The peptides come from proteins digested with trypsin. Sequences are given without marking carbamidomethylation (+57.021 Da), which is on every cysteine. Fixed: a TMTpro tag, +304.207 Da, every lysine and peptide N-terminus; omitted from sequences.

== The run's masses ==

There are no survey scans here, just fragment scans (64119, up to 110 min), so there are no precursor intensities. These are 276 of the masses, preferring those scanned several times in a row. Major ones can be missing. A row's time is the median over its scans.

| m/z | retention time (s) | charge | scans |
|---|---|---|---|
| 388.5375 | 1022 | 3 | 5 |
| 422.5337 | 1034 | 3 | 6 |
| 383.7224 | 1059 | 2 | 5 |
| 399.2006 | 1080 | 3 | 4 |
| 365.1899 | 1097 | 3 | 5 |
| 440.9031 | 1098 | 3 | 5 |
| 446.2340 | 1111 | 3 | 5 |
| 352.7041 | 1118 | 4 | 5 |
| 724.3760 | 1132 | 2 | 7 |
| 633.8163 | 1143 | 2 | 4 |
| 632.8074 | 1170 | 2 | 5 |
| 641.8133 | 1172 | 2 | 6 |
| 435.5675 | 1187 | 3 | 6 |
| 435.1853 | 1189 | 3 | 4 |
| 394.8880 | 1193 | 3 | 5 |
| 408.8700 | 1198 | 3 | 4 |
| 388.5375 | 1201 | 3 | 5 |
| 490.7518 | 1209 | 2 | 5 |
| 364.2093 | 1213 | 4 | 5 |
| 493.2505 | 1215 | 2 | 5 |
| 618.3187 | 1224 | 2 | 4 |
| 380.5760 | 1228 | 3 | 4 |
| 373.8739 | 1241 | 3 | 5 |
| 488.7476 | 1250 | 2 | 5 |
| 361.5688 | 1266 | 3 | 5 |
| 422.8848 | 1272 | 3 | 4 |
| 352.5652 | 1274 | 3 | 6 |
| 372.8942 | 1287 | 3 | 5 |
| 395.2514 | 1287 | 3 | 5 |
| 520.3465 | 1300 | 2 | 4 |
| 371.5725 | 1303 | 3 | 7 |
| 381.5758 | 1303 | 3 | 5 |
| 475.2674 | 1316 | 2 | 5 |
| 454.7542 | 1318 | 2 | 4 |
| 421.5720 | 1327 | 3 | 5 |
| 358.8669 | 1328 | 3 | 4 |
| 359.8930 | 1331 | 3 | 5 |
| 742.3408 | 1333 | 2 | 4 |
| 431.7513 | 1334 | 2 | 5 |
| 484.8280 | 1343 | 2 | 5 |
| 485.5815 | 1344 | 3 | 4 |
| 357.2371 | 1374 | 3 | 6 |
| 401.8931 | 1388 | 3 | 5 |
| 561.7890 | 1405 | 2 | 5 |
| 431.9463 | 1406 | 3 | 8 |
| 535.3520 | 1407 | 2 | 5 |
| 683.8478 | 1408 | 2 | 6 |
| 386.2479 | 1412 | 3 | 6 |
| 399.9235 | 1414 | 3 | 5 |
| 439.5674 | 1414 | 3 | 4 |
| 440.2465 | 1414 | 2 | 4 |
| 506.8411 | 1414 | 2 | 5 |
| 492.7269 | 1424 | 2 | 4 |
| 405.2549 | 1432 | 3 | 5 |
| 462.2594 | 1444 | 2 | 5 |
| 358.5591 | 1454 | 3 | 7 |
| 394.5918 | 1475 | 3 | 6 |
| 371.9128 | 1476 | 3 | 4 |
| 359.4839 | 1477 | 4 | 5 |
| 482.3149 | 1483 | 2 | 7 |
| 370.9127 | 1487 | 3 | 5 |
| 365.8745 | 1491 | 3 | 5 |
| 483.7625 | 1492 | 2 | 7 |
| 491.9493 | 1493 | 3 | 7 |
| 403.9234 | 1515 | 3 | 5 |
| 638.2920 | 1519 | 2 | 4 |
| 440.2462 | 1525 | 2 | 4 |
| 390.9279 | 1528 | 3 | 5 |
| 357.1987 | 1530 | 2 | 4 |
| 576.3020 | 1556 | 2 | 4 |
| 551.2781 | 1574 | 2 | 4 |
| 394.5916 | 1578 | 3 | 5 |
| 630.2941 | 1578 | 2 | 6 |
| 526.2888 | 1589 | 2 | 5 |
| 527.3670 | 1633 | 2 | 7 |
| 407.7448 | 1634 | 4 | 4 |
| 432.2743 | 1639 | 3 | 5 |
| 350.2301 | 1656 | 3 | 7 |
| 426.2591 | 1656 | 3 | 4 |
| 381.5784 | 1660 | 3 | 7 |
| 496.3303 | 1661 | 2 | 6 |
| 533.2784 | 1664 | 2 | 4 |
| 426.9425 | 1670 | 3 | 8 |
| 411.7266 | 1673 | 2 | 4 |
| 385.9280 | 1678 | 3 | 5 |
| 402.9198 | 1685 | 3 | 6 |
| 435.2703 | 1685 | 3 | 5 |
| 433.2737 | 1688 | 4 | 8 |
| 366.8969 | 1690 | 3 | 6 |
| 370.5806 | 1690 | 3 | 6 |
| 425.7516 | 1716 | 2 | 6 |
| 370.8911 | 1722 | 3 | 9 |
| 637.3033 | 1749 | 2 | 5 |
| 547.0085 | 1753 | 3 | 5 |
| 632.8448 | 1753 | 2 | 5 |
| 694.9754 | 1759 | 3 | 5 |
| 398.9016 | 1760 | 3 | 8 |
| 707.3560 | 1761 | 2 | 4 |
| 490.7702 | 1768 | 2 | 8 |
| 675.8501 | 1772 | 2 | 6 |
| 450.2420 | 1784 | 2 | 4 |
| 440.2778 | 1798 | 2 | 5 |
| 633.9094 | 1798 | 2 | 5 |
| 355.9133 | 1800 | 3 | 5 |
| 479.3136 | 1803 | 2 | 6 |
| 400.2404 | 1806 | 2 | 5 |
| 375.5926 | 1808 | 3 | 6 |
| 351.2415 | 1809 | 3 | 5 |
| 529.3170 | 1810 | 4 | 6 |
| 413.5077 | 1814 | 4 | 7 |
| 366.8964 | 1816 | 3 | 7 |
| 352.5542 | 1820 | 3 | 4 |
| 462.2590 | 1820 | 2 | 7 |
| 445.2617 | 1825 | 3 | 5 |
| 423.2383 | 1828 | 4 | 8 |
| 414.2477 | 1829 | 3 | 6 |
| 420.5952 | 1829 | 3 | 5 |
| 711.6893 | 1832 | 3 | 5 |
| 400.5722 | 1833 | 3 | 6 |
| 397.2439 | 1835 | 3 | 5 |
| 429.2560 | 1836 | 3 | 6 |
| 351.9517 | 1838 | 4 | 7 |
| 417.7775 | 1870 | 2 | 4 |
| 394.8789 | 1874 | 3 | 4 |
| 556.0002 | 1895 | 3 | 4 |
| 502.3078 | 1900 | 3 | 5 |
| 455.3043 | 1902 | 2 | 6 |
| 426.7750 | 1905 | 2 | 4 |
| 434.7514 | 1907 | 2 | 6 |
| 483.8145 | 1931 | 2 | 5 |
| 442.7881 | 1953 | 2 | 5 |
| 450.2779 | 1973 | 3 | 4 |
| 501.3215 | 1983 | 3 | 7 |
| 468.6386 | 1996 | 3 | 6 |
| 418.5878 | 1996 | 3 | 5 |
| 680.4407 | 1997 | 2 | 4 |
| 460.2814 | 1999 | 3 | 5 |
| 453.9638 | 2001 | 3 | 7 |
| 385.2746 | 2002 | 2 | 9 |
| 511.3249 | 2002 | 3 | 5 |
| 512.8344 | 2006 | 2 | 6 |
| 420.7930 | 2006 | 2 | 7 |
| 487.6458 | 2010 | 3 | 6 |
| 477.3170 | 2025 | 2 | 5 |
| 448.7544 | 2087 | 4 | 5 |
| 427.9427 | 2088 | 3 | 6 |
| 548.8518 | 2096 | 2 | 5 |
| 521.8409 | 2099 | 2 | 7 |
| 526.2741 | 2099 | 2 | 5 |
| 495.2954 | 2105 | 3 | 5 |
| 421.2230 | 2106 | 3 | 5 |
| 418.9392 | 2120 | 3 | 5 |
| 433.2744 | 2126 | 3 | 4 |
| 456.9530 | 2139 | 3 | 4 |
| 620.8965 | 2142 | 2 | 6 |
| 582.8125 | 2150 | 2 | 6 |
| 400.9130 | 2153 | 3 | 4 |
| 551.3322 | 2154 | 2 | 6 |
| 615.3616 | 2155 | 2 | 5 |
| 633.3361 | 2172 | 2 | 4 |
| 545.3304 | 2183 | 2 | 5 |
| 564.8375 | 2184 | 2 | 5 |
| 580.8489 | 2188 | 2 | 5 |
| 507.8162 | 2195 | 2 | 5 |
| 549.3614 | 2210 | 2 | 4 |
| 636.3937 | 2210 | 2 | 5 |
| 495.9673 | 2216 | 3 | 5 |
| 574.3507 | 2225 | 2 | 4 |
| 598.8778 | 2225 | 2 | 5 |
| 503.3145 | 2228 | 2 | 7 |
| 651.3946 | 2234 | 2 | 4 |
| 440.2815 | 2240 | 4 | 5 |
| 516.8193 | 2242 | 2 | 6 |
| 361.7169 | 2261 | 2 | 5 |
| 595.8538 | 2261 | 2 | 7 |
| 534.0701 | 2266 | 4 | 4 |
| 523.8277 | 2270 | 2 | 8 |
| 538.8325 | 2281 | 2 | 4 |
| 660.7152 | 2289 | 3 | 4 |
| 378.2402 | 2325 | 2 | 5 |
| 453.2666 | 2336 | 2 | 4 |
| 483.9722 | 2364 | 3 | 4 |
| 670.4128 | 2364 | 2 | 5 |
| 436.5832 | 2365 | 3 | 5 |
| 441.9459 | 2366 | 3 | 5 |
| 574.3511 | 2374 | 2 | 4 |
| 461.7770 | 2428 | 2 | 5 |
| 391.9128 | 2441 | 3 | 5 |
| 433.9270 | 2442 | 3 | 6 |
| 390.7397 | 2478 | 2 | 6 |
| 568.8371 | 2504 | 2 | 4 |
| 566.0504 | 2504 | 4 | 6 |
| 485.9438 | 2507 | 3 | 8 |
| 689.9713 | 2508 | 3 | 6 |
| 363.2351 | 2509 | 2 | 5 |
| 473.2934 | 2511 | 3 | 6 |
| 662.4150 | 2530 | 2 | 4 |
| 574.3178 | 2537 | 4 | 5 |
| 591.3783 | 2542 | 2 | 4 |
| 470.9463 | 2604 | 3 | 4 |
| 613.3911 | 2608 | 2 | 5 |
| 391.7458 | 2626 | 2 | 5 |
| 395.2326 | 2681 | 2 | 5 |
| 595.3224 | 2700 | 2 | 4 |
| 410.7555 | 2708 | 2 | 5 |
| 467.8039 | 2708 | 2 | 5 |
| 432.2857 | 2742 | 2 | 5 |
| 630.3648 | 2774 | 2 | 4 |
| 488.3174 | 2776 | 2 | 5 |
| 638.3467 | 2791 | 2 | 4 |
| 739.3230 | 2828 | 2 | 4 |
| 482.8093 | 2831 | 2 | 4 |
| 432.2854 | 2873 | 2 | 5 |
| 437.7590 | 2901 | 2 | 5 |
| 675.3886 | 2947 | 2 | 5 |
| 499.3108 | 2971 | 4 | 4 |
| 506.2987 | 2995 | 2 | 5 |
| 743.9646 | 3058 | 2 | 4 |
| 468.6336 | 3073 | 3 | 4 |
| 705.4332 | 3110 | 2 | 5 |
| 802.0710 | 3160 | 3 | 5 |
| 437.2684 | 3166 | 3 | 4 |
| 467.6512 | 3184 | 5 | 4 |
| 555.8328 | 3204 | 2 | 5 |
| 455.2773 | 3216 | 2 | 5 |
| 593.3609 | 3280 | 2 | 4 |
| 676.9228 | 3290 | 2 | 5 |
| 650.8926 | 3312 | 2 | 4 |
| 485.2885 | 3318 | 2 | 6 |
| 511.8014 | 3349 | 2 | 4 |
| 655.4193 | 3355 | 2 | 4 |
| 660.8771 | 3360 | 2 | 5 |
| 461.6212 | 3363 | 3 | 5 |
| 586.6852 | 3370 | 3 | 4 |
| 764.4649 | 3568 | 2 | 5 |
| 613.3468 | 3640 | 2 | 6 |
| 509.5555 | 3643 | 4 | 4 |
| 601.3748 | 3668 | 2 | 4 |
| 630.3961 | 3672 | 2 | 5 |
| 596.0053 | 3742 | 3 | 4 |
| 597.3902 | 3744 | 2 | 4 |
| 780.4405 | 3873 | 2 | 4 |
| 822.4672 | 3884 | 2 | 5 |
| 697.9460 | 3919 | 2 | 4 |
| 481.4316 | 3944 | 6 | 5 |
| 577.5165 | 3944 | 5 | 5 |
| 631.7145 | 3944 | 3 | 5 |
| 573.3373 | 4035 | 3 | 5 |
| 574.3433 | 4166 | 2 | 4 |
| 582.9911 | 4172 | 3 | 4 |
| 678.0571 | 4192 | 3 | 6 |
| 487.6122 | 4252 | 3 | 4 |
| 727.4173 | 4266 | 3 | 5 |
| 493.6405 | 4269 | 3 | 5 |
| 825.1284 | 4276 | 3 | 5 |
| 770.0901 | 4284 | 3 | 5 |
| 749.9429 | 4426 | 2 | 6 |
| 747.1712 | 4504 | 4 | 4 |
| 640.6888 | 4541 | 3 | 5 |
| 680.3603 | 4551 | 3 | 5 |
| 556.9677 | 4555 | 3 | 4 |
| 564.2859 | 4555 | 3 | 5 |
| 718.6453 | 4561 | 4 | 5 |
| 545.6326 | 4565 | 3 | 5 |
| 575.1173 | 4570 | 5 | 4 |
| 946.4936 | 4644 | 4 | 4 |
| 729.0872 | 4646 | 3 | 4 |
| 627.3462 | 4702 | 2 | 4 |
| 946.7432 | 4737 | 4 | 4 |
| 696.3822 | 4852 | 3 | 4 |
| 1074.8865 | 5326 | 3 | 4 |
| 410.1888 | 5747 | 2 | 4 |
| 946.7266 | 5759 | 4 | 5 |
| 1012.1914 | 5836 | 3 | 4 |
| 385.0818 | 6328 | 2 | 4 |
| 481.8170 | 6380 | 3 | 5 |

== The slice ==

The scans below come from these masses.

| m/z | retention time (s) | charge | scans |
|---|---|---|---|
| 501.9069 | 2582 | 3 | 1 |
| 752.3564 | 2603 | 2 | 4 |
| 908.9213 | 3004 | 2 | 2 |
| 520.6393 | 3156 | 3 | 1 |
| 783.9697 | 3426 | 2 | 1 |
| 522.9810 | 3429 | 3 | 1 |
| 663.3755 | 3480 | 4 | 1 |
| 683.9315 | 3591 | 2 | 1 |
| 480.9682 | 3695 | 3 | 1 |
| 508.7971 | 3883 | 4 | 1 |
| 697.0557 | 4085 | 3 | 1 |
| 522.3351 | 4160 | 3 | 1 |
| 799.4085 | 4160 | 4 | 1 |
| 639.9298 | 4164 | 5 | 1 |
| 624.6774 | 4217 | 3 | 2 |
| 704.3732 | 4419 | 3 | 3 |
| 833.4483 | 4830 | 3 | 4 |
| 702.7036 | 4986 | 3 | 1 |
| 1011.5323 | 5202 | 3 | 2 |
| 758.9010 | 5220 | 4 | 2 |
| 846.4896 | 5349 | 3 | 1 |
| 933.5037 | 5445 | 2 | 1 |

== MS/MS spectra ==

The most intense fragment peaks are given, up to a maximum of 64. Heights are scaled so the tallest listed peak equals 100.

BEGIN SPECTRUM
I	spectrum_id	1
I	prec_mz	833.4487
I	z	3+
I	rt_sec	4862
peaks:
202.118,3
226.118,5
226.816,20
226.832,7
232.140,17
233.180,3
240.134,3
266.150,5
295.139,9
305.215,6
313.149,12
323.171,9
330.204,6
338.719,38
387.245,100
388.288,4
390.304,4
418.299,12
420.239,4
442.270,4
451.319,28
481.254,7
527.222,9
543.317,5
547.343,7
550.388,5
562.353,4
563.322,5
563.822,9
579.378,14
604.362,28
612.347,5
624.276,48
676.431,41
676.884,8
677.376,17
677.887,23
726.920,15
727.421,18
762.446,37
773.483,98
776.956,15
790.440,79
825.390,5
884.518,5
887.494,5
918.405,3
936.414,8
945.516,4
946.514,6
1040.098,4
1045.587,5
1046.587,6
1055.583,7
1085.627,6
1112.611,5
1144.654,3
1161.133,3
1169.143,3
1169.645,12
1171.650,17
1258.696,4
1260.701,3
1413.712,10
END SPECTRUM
Top hit: IEGWPPAGWDPSQPPQK
Confidence: high, 99%
Labelled peaks:
226.118 internal QP
266.150 internal PPA
295.139 internal PSQ-H2O
305.215 intact tag
313.149 internal PSQ
323.171 internal QPP
330.204 y3-NH3++
338.719 y3++
387.245 y4++
390.304 a1
418.299 b1
451.319 y1
527.222 internal PAGWD
543.317 y7++
547.343 b2
562.353 y2-NH3
579.378 y2
604.362 b3
624.276 internal PPAGWD
676.431 y3
762.446 a4
773.483 y4
790.440 b4
884.518 y5-NH3
887.494 b5
1055.583 b7
1085.627 y7
1112.611 b8
1413.712 b10

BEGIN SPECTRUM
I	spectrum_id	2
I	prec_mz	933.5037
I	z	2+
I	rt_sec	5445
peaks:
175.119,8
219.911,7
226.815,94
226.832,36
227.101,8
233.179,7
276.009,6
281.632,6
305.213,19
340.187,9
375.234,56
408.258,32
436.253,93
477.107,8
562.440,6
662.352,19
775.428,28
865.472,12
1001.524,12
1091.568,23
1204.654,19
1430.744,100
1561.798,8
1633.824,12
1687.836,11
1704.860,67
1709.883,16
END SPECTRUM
Top hit: MPELPELVYDSLR
Confidence: medium, 65%
Lower-ranked matches: MPEIPELVYDSLR [very low, 35%]
The sequence fits with Ile and with Leu.
Labelled peaks under the best match:
175.119 y1
227.101 internal PE
305.213 intact tag
340.187 internal PEL
375.234 y3
408.258 a1
436.253 b1
662.352 b3
775.428 b4
865.472 y7
1001.524 b6
1091.568 y9
1204.654 y10
1430.744 y12

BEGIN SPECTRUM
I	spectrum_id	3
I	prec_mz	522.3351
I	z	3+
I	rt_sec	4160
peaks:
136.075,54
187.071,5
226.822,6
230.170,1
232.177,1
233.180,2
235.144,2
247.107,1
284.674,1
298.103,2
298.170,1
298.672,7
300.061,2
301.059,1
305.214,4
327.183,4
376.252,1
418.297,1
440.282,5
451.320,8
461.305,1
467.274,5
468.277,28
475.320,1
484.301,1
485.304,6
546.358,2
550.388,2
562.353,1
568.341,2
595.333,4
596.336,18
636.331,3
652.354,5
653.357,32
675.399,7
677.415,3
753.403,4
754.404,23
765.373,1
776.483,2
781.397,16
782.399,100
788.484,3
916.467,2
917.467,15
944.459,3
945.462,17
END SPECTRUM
Top hit: AVAEIVQVK
Confidence: fairly high, 90%
Labelled peaks:
305.214 intact tag
376.252 b1
451.320 y1
475.320 b2
546.358 b3
550.388 y2
675.399 b4
788.484 b5

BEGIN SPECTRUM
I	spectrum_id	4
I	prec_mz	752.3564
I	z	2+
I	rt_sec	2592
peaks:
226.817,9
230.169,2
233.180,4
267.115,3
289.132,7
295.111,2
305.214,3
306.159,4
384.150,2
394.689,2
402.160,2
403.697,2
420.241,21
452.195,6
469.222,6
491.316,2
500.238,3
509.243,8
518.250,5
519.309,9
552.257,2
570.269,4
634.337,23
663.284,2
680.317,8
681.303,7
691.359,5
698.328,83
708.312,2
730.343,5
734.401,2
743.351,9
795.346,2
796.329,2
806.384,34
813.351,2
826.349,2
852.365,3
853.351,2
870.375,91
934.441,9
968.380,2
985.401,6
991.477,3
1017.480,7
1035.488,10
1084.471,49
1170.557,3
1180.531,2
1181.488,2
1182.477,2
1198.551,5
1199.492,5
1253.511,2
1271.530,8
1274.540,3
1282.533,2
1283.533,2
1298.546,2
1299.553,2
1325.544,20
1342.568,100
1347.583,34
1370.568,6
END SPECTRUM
Top hit: DVDGDQTYMR
Confidence: high, 99%
Labelled peaks:
267.115 internal YM-CO
289.132 y2-NH3
295.111 internal YM
305.214 intact tag
306.159 y2
402.160 internal GDQT
420.241 b1
452.195 y3-NH3
469.222 y3
491.316 a2
519.309 b2
552.257 y4-H2O
570.269 y4
634.337 b3
680.317 y5-H2O
681.303 y5-NH3
691.359 b4
698.328 y5
743.351 precursor-H2O++
795.346 y6-H2O
796.329 y6-NH3
806.384 b5
813.351 y6
852.365 y7-H2O
853.351 y7-NH3
870.375 y7
934.441 b6
968.380 y8-NH3
985.401 y8
1017.480 b7-H2O
1035.488 b7
1084.471 y9
1170.557 a8
1198.551 b8

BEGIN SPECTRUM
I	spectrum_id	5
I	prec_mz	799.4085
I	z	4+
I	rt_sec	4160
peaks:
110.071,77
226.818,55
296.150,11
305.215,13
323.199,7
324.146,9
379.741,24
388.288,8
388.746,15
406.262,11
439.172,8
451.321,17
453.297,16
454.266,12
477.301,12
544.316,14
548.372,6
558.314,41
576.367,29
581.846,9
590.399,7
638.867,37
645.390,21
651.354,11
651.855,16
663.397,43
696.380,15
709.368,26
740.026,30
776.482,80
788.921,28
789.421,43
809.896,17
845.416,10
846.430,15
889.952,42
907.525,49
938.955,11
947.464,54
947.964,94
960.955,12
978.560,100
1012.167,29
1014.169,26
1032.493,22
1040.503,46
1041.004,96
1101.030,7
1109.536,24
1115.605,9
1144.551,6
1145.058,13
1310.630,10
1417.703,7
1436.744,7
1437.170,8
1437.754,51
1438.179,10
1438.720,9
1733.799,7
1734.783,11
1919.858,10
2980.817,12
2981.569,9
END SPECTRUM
Top hit: TAVSLMAHWDSDANDNGAEANLRK
Confidence: high, 99%
Labelled peaks:
110.071 H immonium
296.150 internal HW-CO
305.215 intact tag
324.146 internal HW
406.262 b1
439.172 internal HWD
451.321 y1
453.297 y5++
477.301 b2
548.372 a3
558.314 b8++
576.367 b3
581.846 y8++
590.399 y2-NH3
638.867 y9++
645.390 b4-H2O
651.354 b9++
651.855 b9++ isotope
663.397 b4
696.380 y10++
776.482 b5
788.921 y12++
789.421 y12++ isotope
809.896 b12++
845.416 b13++
846.430 y13++
889.952 y14++
907.525 b6
938.955 y15-NH3++
947.464 y15++
947.964 y15++ isotope
978.560 b7
1040.503 y16++
1041.004 y16++ isotope
1144.551 y18++
1145.058 y18++ isotope

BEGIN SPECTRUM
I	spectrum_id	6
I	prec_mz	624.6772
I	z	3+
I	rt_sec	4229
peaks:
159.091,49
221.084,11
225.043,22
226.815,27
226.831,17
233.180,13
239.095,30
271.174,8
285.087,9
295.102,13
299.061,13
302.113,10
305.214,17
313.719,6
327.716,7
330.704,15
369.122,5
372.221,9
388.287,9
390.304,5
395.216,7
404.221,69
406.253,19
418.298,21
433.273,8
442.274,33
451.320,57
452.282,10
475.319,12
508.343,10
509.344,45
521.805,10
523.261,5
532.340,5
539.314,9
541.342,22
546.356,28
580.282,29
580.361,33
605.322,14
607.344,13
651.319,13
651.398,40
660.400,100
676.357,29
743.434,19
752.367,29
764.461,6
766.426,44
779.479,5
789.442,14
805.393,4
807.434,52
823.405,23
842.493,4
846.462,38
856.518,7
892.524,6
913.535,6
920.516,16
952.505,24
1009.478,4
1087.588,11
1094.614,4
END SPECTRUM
Top hit: IGANM(+15.99)IWDAEK
Confidence: high, 99%
Labelled peaks:
159.091 W immonium
305.214 intact tag
390.304 a1
418.298 b1
451.320 y1
475.319 b2
546.356 b3
580.361 y2
651.398 y3
660.400 b4
743.434 b5-CH4SO
766.426 y4
807.434 b5
856.518 b6-CH4SO
892.524 a6
920.516 b6
952.505 y5

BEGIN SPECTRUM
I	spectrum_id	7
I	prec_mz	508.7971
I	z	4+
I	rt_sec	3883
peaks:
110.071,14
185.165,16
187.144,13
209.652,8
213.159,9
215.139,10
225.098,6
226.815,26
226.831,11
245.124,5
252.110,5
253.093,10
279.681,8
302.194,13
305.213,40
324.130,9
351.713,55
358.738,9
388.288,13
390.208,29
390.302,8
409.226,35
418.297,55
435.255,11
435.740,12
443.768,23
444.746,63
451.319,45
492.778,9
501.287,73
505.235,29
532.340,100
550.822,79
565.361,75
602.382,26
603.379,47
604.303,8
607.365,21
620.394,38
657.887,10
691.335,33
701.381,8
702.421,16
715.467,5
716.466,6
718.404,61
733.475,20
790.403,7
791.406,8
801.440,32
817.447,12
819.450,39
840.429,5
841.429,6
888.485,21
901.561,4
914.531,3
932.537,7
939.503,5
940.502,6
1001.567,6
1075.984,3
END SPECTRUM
Top hit: LNADTLVIADHNK
Confidence: high, 99%
Labelled peaks:
110.071 H immonium
185.165 internal LV-CO
187.144 internal TL-CO
213.159 internal LV
215.139 internal TL
225.098 internal DH-CO
252.110 internal HN
253.093 internal DH
305.213 intact tag
324.130 internal ADH
351.713 y3++
390.302 a1
409.226 y4++
418.297 b1
435.740 y5-H2O++
444.746 y5++
451.319 y1
492.778 y6-NH3++
501.287 y6++
532.340 b2
550.822 y7++
565.361 y2
603.379 b3
607.365 y8++
657.887 y9++
701.381 b4-NH3
702.421 y3
718.404 b4
801.440 b5-H2O
817.447 y4
819.450 b5
888.485 y5
914.531 b6-H2O
932.537 b6
1001.567 y6

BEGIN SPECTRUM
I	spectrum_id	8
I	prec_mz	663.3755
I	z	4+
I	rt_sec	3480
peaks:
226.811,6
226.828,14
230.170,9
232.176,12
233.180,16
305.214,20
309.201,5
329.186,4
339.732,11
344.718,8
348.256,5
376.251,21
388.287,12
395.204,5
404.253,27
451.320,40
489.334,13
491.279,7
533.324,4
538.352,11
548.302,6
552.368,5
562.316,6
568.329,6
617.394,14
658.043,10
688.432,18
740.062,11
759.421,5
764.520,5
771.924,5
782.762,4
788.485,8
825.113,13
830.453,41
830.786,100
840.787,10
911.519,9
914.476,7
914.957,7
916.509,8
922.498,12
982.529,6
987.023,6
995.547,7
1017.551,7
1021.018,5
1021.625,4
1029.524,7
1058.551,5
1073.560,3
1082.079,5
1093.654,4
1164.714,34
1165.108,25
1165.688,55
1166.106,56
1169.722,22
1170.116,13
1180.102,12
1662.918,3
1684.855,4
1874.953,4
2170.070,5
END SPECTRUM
Top hit: ALQAMEANKYDEARK
Confidence: high, 99%
Labelled peaks:
226.828 y3+++
305.214 intact tag
339.732 y3++
348.256 a1
376.251 b1
404.253 y4++
451.320 y1
489.334 b2
568.329 y9+++
617.394 b3
688.432 b4
916.509 y10++
922.498 b11++
987.023 b12++
1017.551 y12++

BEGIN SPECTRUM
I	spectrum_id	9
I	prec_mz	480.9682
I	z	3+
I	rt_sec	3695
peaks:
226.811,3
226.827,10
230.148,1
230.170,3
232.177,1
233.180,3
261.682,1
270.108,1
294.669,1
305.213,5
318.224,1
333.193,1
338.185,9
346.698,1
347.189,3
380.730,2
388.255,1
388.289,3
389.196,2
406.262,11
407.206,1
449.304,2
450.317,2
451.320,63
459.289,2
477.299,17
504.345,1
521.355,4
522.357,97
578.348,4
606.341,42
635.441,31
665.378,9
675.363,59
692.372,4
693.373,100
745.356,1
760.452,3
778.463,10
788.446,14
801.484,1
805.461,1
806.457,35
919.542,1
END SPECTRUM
Top hit: TAESILAK
Confidence: high, 99%
Labelled peaks:
261.682 y2++
305.213 intact tag
318.224 y3++
406.262 b1
449.304 a2
451.320 y1
459.289 b2-H2O
477.299 b2
504.345 y2-H2O
522.357 y2
578.348 a3
606.341 b3
635.441 y3
665.378 a4
675.363 b4-H2O
693.373 b4
778.463 a5
788.446 b5-H2O
806.457 b5
919.542 b6

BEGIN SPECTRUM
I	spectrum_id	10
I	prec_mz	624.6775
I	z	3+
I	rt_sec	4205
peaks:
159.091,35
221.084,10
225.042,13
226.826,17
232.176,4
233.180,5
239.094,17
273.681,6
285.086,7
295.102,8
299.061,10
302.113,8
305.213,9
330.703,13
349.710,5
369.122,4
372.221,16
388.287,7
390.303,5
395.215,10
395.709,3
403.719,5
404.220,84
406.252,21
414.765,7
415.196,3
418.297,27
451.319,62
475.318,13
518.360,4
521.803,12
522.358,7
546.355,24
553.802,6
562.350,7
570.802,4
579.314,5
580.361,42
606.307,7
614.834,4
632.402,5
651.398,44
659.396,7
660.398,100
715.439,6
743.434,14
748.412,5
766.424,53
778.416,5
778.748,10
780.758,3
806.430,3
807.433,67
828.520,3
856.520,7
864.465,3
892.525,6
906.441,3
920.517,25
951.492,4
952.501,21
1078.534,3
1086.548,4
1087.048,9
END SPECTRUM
Same precursor as scan 6 and at about the same time. The peaks in common include that scan's b4, b5, b6, y1, y2, y3, y4 and y5.
Top hit: IGANM(+15.99)IWDAEK
Confidence: high, 99%
Labelled peaks:
159.091 W immonium
302.113 internal WD
305.213 intact tag
390.303 a1
415.196 internal IWD
418.297 b1
451.319 y1
475.318 b2
518.360 a3
546.355 b3
562.350 y2-H2O
580.361 y2
632.402 a4
651.398 y3
660.398 b4
743.434 b5-CH4SO
748.412 y4-H2O
766.424 y4
807.433 b5
856.520 b6-CH4SO
892.525 a6
920.517 b6
952.501 y5

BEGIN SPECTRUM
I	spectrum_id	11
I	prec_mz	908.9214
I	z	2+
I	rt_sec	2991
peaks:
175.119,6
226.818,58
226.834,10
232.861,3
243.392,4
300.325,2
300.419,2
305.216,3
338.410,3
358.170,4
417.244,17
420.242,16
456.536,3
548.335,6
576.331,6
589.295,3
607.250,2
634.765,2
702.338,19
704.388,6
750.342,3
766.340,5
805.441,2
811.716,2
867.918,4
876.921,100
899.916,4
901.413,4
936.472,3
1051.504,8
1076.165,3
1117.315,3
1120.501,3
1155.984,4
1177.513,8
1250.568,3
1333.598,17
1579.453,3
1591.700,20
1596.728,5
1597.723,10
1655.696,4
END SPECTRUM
Top hit: DGVGATMDSM(+15.99)DLER
Confidence: high, 99%
Labelled peaks:
175.119 y1
305.216 intact tag
417.244 y3
420.242 b1
548.335 a3
576.331 b3
702.338 y6-CH4SO
704.388 b5
766.340 y6
805.441 b6
876.921 precursor-CH4SO++
899.916 precursor-H2O++
936.472 b7
1051.504 b8
1120.501 y10-CH4SO
1177.513 y11-CH4SO
1333.598 y13-CH4SO

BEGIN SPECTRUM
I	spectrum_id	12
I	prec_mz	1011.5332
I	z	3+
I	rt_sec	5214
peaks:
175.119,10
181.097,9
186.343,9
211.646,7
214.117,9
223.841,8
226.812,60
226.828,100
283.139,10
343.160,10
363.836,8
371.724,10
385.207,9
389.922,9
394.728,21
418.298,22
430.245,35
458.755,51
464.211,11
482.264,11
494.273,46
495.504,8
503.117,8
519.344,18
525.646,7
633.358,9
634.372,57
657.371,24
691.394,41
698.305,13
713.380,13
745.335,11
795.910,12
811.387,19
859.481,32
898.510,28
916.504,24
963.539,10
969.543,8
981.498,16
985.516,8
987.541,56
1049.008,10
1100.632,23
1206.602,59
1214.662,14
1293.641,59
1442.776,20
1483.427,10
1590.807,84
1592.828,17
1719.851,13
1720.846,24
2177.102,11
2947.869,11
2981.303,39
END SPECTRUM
Top hit: ITN(+0.98)GPAGALNVEPTVSPQGLLSFSSDR
Confidence: high, 99%
Labelled peaks:
175.119 y1
214.117 internal NV
283.139 internal PQG
343.160 internal NVE
385.207 internal PTVS
418.298 b1
464.211 y4
482.264 internal PTVSP
519.344 b2
634.372 b3
691.394 b4
698.305 y6
795.910 y15++
811.387 y7
859.481 b6
916.504 b7
981.498 y9
987.541 b8
1100.632 b9
1206.602 y11
1214.662 b10
1293.641 y12
1442.776 b12
1590.807 y15
1719.851 y16
1720.846 y16 isotope

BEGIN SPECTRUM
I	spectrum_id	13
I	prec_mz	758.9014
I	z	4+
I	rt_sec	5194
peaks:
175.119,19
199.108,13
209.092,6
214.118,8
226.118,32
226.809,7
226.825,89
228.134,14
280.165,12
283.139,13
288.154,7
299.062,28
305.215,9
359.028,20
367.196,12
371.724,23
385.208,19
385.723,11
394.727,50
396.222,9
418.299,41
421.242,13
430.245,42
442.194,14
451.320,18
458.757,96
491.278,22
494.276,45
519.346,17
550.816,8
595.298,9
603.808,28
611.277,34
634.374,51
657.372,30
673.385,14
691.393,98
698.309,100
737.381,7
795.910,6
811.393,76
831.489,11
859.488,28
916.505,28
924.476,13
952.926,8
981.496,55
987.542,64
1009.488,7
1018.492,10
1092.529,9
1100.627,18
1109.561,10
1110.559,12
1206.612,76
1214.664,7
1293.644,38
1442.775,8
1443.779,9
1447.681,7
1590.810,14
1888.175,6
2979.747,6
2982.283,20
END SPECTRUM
The same neutral mass as scan 12, at another charge and at about the same time. Recurring here: scan 12's y1, y6, y7, y9, y11, y12, y15 and y15++.
Top hit: ITN(+0.98)GPAGALNVEPTVSPQGLLSFSSDR
Confidence: high, 99%
Labelled peaks:
175.119 y1
199.108 internal PT
214.118 internal NV
226.118 internal PQ
228.134 internal LN
283.139 internal PQG
288.154 internal TVS
305.215 intact tag
385.208 internal PTVS
396.222 internal PQGL
418.299 b1
519.346 b2
595.298 y11-NH3++
603.808 y11++
611.277 y5
634.374 b3
673.385 b4-H2O
691.393 b4
698.309 y6
795.910 y15++
811.393 y7
831.489 a6
859.488 b6
916.505 b7
924.476 y8
981.496 y9
987.542 b8
1092.529 y10-NH3
1100.627 b9
1109.561 y10
1110.559 y10 isotope
1206.612 y11
1214.664 b10
1293.644 y12
1442.775 b12
1443.779 b12 isotope
1590.810 y15

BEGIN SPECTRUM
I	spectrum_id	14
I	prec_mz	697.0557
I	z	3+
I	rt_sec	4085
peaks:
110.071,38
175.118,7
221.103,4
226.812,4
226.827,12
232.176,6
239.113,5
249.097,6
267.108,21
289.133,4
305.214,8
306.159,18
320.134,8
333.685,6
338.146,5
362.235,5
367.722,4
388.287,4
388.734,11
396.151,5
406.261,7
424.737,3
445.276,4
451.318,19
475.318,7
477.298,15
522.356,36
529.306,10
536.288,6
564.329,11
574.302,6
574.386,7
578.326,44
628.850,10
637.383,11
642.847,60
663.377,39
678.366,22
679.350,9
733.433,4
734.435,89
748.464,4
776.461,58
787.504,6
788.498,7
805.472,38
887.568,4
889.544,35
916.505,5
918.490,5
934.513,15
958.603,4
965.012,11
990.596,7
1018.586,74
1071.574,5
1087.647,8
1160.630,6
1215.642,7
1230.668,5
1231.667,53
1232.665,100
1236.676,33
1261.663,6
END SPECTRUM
Top hit: TAWLLEHEAPDAK
Confidence: high, 99%
Labelled peaks:
110.071 H immonium
239.113 internal EH-CO
249.097 internal EH-H2O
267.108 internal EH
305.214 intact tag
320.134 internal HEA-H2O
338.146 internal HEA
367.722 y4++
396.151 internal EHE
406.261 b1
451.318 y1
477.298 b2
522.356 y2
536.288 y7++
578.326 b7++
637.383 y3
642.847 b8++
663.377 b3
678.366 b9++
734.435 y4
748.464 a4
776.461 b4
805.472 y5
889.544 b5
916.505 y6-H2O
934.513 y6
990.596 a6
1018.586 b6
1071.574 y7

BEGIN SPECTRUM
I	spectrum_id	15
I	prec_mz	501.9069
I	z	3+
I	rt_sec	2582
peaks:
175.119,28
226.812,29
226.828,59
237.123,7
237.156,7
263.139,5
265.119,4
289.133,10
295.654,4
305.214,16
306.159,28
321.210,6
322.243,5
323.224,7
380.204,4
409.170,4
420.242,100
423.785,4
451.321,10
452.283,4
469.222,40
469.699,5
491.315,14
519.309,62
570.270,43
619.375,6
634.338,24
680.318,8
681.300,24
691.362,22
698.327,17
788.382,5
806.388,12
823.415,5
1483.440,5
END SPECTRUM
Same neutral mass as scan 4, in a different charge state and at about the same time. Shared peaks include that scan's b2, b3, b4, b5, y2, y3, y4 and y5.
Top hit: DVDGDQTYMR
Confidence: high, 99%
Labelled peaks:
175.119 y1
237.123 internal TY-CO
265.119 internal TY
289.133 y2-NH3
305.214 intact tag
306.159 y2
420.242 b1
469.222 y3
491.315 a2
519.309 b2
570.270 y4
634.338 b3
680.318 y5-H2O
681.300 y5-NH3
691.362 b4
698.327 y5
806.388 b5

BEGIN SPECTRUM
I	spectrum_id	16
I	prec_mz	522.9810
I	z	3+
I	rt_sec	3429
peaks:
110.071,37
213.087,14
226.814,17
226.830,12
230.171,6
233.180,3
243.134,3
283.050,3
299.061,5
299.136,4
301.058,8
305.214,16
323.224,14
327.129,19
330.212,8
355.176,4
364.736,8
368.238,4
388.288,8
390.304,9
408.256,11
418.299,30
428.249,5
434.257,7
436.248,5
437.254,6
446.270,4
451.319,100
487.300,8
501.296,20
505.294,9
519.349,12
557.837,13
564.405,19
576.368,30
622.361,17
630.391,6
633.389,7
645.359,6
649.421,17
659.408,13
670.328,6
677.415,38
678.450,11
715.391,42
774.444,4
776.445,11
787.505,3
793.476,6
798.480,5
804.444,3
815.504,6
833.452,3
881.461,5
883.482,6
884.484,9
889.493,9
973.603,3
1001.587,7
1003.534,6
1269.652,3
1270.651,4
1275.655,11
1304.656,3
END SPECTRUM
Top hit: ITGTPDNLK
Confidence: high, 99%
Labelled peaks:
305.214 intact tag
327.129 internal PDN
390.304 a1
418.299 b1
437.254 y5-NH3++
451.319 y1
519.349 b2
564.405 y2
576.368 b3
649.421 a4
659.408 b4-H2O
677.415 b4
678.450 y3
776.445 y4-NH3
793.476 y4
889.493 b6
1003.534 b7

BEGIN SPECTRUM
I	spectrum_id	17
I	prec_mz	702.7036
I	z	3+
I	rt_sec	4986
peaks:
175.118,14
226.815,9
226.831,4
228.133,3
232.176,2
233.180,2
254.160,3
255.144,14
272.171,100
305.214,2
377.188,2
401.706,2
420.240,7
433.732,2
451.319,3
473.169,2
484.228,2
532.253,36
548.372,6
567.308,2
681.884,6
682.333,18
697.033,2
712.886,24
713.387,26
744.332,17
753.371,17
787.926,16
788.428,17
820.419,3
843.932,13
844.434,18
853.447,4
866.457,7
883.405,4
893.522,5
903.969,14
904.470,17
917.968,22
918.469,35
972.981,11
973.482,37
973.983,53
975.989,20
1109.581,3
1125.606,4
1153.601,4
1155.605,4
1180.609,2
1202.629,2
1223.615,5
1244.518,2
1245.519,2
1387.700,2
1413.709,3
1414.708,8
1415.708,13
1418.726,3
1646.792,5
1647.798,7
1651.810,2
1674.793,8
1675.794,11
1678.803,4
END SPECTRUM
Top hit: DFDALNILRPDMEPR
Confidence: high, 99%
Labelled peaks:
175.118 y1
228.133 internal LN
254.160 y2-H2O
255.144 y2-NH3
272.171 y2
305.214 intact tag
420.240 b1
473.169 internal PDME
532.253 y4
567.308 b2
681.884 b9++
682.333 b3
697.033 precursor-NH3+++
712.886 y12++
713.387 y12++ isotope
744.332 y6
753.371 b4
787.926 b11++
788.428 b11++ isotope
843.932 y14++
844.434 b12-H2O++
853.447 b12++
866.457 b5
883.405 y7-NH3
917.968 b13++
918.469 b13++ isotope
1109.581 y9-NH3
1223.615 y10-NH3

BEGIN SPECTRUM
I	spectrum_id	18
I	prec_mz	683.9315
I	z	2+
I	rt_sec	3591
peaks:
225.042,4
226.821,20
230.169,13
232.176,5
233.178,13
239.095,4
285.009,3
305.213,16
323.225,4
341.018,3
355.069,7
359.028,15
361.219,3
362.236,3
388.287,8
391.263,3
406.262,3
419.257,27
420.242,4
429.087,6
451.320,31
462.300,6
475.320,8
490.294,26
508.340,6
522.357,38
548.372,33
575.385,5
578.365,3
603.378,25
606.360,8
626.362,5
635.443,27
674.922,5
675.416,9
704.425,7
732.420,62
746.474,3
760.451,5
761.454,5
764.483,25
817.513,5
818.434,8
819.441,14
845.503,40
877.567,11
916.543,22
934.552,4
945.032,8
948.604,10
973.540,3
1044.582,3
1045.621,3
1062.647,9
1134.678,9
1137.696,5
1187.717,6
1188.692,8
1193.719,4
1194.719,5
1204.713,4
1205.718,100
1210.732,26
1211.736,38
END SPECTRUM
Top hit: NALEIAK
Confidence: high, 99%
Labelled peaks:
305.213 intact tag
391.263 a1
419.257 b1
451.320 y1
462.300 a2
490.294 b2
522.357 y2
575.385 a3
603.378 b3
635.443 y3
674.922 precursor-H2O++
675.416 precursor-NH3++
704.425 a4
732.420 b4
746.474 y4-H2O
764.483 y4
817.513 a5
845.503 b5
877.567 y5
916.543 b6
948.604 y6

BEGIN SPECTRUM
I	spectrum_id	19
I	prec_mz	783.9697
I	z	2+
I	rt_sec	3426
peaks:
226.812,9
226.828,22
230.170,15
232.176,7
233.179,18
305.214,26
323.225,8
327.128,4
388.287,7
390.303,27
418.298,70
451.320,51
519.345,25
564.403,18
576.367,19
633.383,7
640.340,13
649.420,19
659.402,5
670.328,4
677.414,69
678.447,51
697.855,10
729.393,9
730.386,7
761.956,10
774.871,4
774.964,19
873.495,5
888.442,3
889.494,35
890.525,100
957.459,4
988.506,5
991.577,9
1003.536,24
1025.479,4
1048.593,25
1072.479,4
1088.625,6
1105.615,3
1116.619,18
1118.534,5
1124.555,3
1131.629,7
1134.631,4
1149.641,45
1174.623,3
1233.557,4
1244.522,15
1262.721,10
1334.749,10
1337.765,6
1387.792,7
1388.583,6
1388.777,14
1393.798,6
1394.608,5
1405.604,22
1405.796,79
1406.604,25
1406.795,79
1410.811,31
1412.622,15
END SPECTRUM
Same neutral mass as scan 16, at another charge and at about the same time. Recurring here: scan 16's b2, b3, b4, b6, b7, y1, y2 and y3.
Top hit: ITGTPDNLK
Confidence: high, 99%
Labelled peaks:
305.214 intact tag
327.128 internal PDN
390.303 a1
418.298 b1
451.320 y1
519.345 b2
564.403 y2
576.367 b3
649.420 a4
659.402 b4-H2O
677.414 b4
678.447 y3
774.964 precursor-H2O++
873.495 y5-NH3
889.494 b6
890.525 y5
991.577 y6
1003.536 b7
1048.593 y7
1088.625 a8
1116.619 b8
1131.629 y8-H2O
1149.641 y8

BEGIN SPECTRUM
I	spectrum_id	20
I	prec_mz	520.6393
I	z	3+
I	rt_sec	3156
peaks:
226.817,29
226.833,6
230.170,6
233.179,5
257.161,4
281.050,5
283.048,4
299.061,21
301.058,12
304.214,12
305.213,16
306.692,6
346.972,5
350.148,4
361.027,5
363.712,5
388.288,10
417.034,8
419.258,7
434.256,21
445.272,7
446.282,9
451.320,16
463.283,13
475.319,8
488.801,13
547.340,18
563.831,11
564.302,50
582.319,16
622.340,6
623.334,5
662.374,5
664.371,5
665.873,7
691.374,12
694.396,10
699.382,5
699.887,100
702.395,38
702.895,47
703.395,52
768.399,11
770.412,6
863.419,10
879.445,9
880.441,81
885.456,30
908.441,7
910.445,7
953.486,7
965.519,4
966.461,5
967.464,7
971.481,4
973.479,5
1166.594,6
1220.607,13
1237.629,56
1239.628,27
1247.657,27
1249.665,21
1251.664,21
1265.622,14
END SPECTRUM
Top hit: ELFSGDRK
Confidence: medium, 75%
Lower-ranked matches: something else [very low, 25%]
Labelled peaks:
304.214 y2++
305.213 intact tag
434.256 b1
451.320 y1
547.340 b2
563.831 y7++
953.486 b6

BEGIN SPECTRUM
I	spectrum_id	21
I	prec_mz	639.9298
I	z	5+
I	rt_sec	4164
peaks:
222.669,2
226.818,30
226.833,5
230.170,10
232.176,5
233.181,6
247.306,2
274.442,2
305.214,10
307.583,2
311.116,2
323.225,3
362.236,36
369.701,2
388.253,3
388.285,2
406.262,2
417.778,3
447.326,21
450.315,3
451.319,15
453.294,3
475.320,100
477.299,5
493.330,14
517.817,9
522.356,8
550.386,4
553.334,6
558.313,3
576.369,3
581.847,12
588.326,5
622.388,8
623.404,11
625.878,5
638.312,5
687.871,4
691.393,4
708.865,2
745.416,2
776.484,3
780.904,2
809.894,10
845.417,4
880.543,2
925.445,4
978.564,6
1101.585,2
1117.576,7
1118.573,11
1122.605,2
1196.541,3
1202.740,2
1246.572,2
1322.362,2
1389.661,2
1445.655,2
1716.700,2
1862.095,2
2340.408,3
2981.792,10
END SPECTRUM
Top hit: TAVSLMAHWDSDANDNGAEANLRK at M+1
Confidence: fairly high, 95%
Labelled peaks:
305.214 intact tag
406.262 b1
417.778 y4++
451.319 y1
453.294 y5++
477.299 b2
517.817 y6++
553.334 y7++
558.313 b8++
576.369 b3
581.847 y8++
687.871 y10-NH3++
708.865 b10++
776.484 b5
809.894 b12++
845.417 b13++
978.564 b7

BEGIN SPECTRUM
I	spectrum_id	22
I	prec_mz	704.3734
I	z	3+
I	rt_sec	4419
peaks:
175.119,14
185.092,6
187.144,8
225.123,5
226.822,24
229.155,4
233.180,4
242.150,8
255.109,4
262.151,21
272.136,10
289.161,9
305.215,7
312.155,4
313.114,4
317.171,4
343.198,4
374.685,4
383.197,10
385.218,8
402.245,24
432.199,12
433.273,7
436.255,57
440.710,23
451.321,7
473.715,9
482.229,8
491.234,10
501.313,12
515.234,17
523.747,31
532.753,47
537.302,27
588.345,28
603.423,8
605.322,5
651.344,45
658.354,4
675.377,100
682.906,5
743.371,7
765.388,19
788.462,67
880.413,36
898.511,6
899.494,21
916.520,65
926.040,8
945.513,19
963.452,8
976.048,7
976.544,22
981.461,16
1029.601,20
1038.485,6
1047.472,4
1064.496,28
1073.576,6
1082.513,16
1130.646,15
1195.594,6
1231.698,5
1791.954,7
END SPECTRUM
Top hit: MTNNDTTLQLSSVLNR
Confidence: high, 99%
Labelled peaks:
175.119 y1
242.150 internal LQ
272.136 y2-NH3
289.161 y2
305.215 intact tag
343.198 internal TLQ
385.218 y3-NH3
402.245 y3
436.255 b1
501.313 y4
537.302 b2
588.345 y5
651.344 b3
658.354 y6-NH3
675.377 y6
765.388 b4
788.462 y7
880.413 b5
898.511 y8-H2O
899.494 y8-NH3
916.520 y8
963.452 b6-H2O
981.461 b6
1029.601 y9
1064.496 b7-H2O
1082.513 b7
1130.646 y10
1195.594 b8
1231.698 y11

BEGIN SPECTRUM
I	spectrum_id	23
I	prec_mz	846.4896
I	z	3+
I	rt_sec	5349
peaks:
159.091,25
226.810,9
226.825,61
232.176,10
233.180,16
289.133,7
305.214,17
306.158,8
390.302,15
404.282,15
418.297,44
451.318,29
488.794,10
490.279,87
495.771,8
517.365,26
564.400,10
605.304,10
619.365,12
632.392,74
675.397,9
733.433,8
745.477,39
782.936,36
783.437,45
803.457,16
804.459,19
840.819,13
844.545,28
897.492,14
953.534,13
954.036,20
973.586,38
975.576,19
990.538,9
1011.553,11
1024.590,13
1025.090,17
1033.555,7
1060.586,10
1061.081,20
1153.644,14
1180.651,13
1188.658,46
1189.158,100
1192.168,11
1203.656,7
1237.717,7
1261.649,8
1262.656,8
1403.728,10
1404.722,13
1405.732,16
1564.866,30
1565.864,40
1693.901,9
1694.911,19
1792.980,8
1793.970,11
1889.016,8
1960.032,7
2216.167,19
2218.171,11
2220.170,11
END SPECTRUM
Top hit: LVDIVEPTEKTVDALMR
Confidence: high, 99%
Labelled peaks:
289.133 y2-NH3
305.214 intact tag
306.158 y2
390.302 a1
418.297 b1
490.279 y4
517.365 b2
605.304 y5
619.365 y8++
632.392 b3
745.477 b4
782.936 y11++
783.437 y11++ isotope
844.545 b5
953.534 y14++
954.036 y14++ isotope
973.586 b6
1024.590 b13++
1025.090 b13++ isotope
1060.586 y16++
1061.081 y16++ isotope
1237.717 y8
1564.866 y11
1565.864 y11 isotope
1693.901 y12
1694.911 y12 isotope
1792.980 y13
1793.970 y13 isotope
1889.016 y14-NH3

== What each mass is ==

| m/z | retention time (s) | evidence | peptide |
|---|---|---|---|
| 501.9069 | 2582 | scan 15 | DVDGDQTYMR |
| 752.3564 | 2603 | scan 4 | DVDGDQTYMR |
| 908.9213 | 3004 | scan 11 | DGVGATMDSM(+15.99)DLER |
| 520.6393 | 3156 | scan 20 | ELFSGDRK (uncertain) |
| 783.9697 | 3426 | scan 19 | ITGTPDNLK |
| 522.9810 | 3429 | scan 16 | ITGTPDNLK |
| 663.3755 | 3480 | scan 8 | ALQAMEANKYDEARK |
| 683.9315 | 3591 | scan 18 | NALEIAK |
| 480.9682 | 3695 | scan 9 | TAESILAK |
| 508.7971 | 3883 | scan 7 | LNADTLVIADHNK |
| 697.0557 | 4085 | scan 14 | TAWLLEHEAPDAK |
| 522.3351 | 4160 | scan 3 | AVAEIVQVK |
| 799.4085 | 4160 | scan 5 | TAVSLMAHWDSDANDNGAEANLRK |
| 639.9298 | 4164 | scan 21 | TAVSLMAHWDSDANDNGAEANLRK at M+1 |
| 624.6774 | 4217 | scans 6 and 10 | IGANM(+15.99)IWDAEK |
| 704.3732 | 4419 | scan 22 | MTNNDTTLQLSSVLNR |
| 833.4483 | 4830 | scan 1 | IEGWPPAGWDPSQPPQK |
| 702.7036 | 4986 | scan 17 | DFDALNILRPDMEPR |
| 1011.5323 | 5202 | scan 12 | ITN(+0.98)GPAGALNVEPTVSPQGLLSFSSDR |
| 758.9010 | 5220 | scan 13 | ITN(+0.98)GPAGALNVEPTVSPQGLLSFSSDR |
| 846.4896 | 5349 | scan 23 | LVDIVEPTEKTVDALMR |
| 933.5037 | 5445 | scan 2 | MPELPELVYDSLR (I or L uncertain) |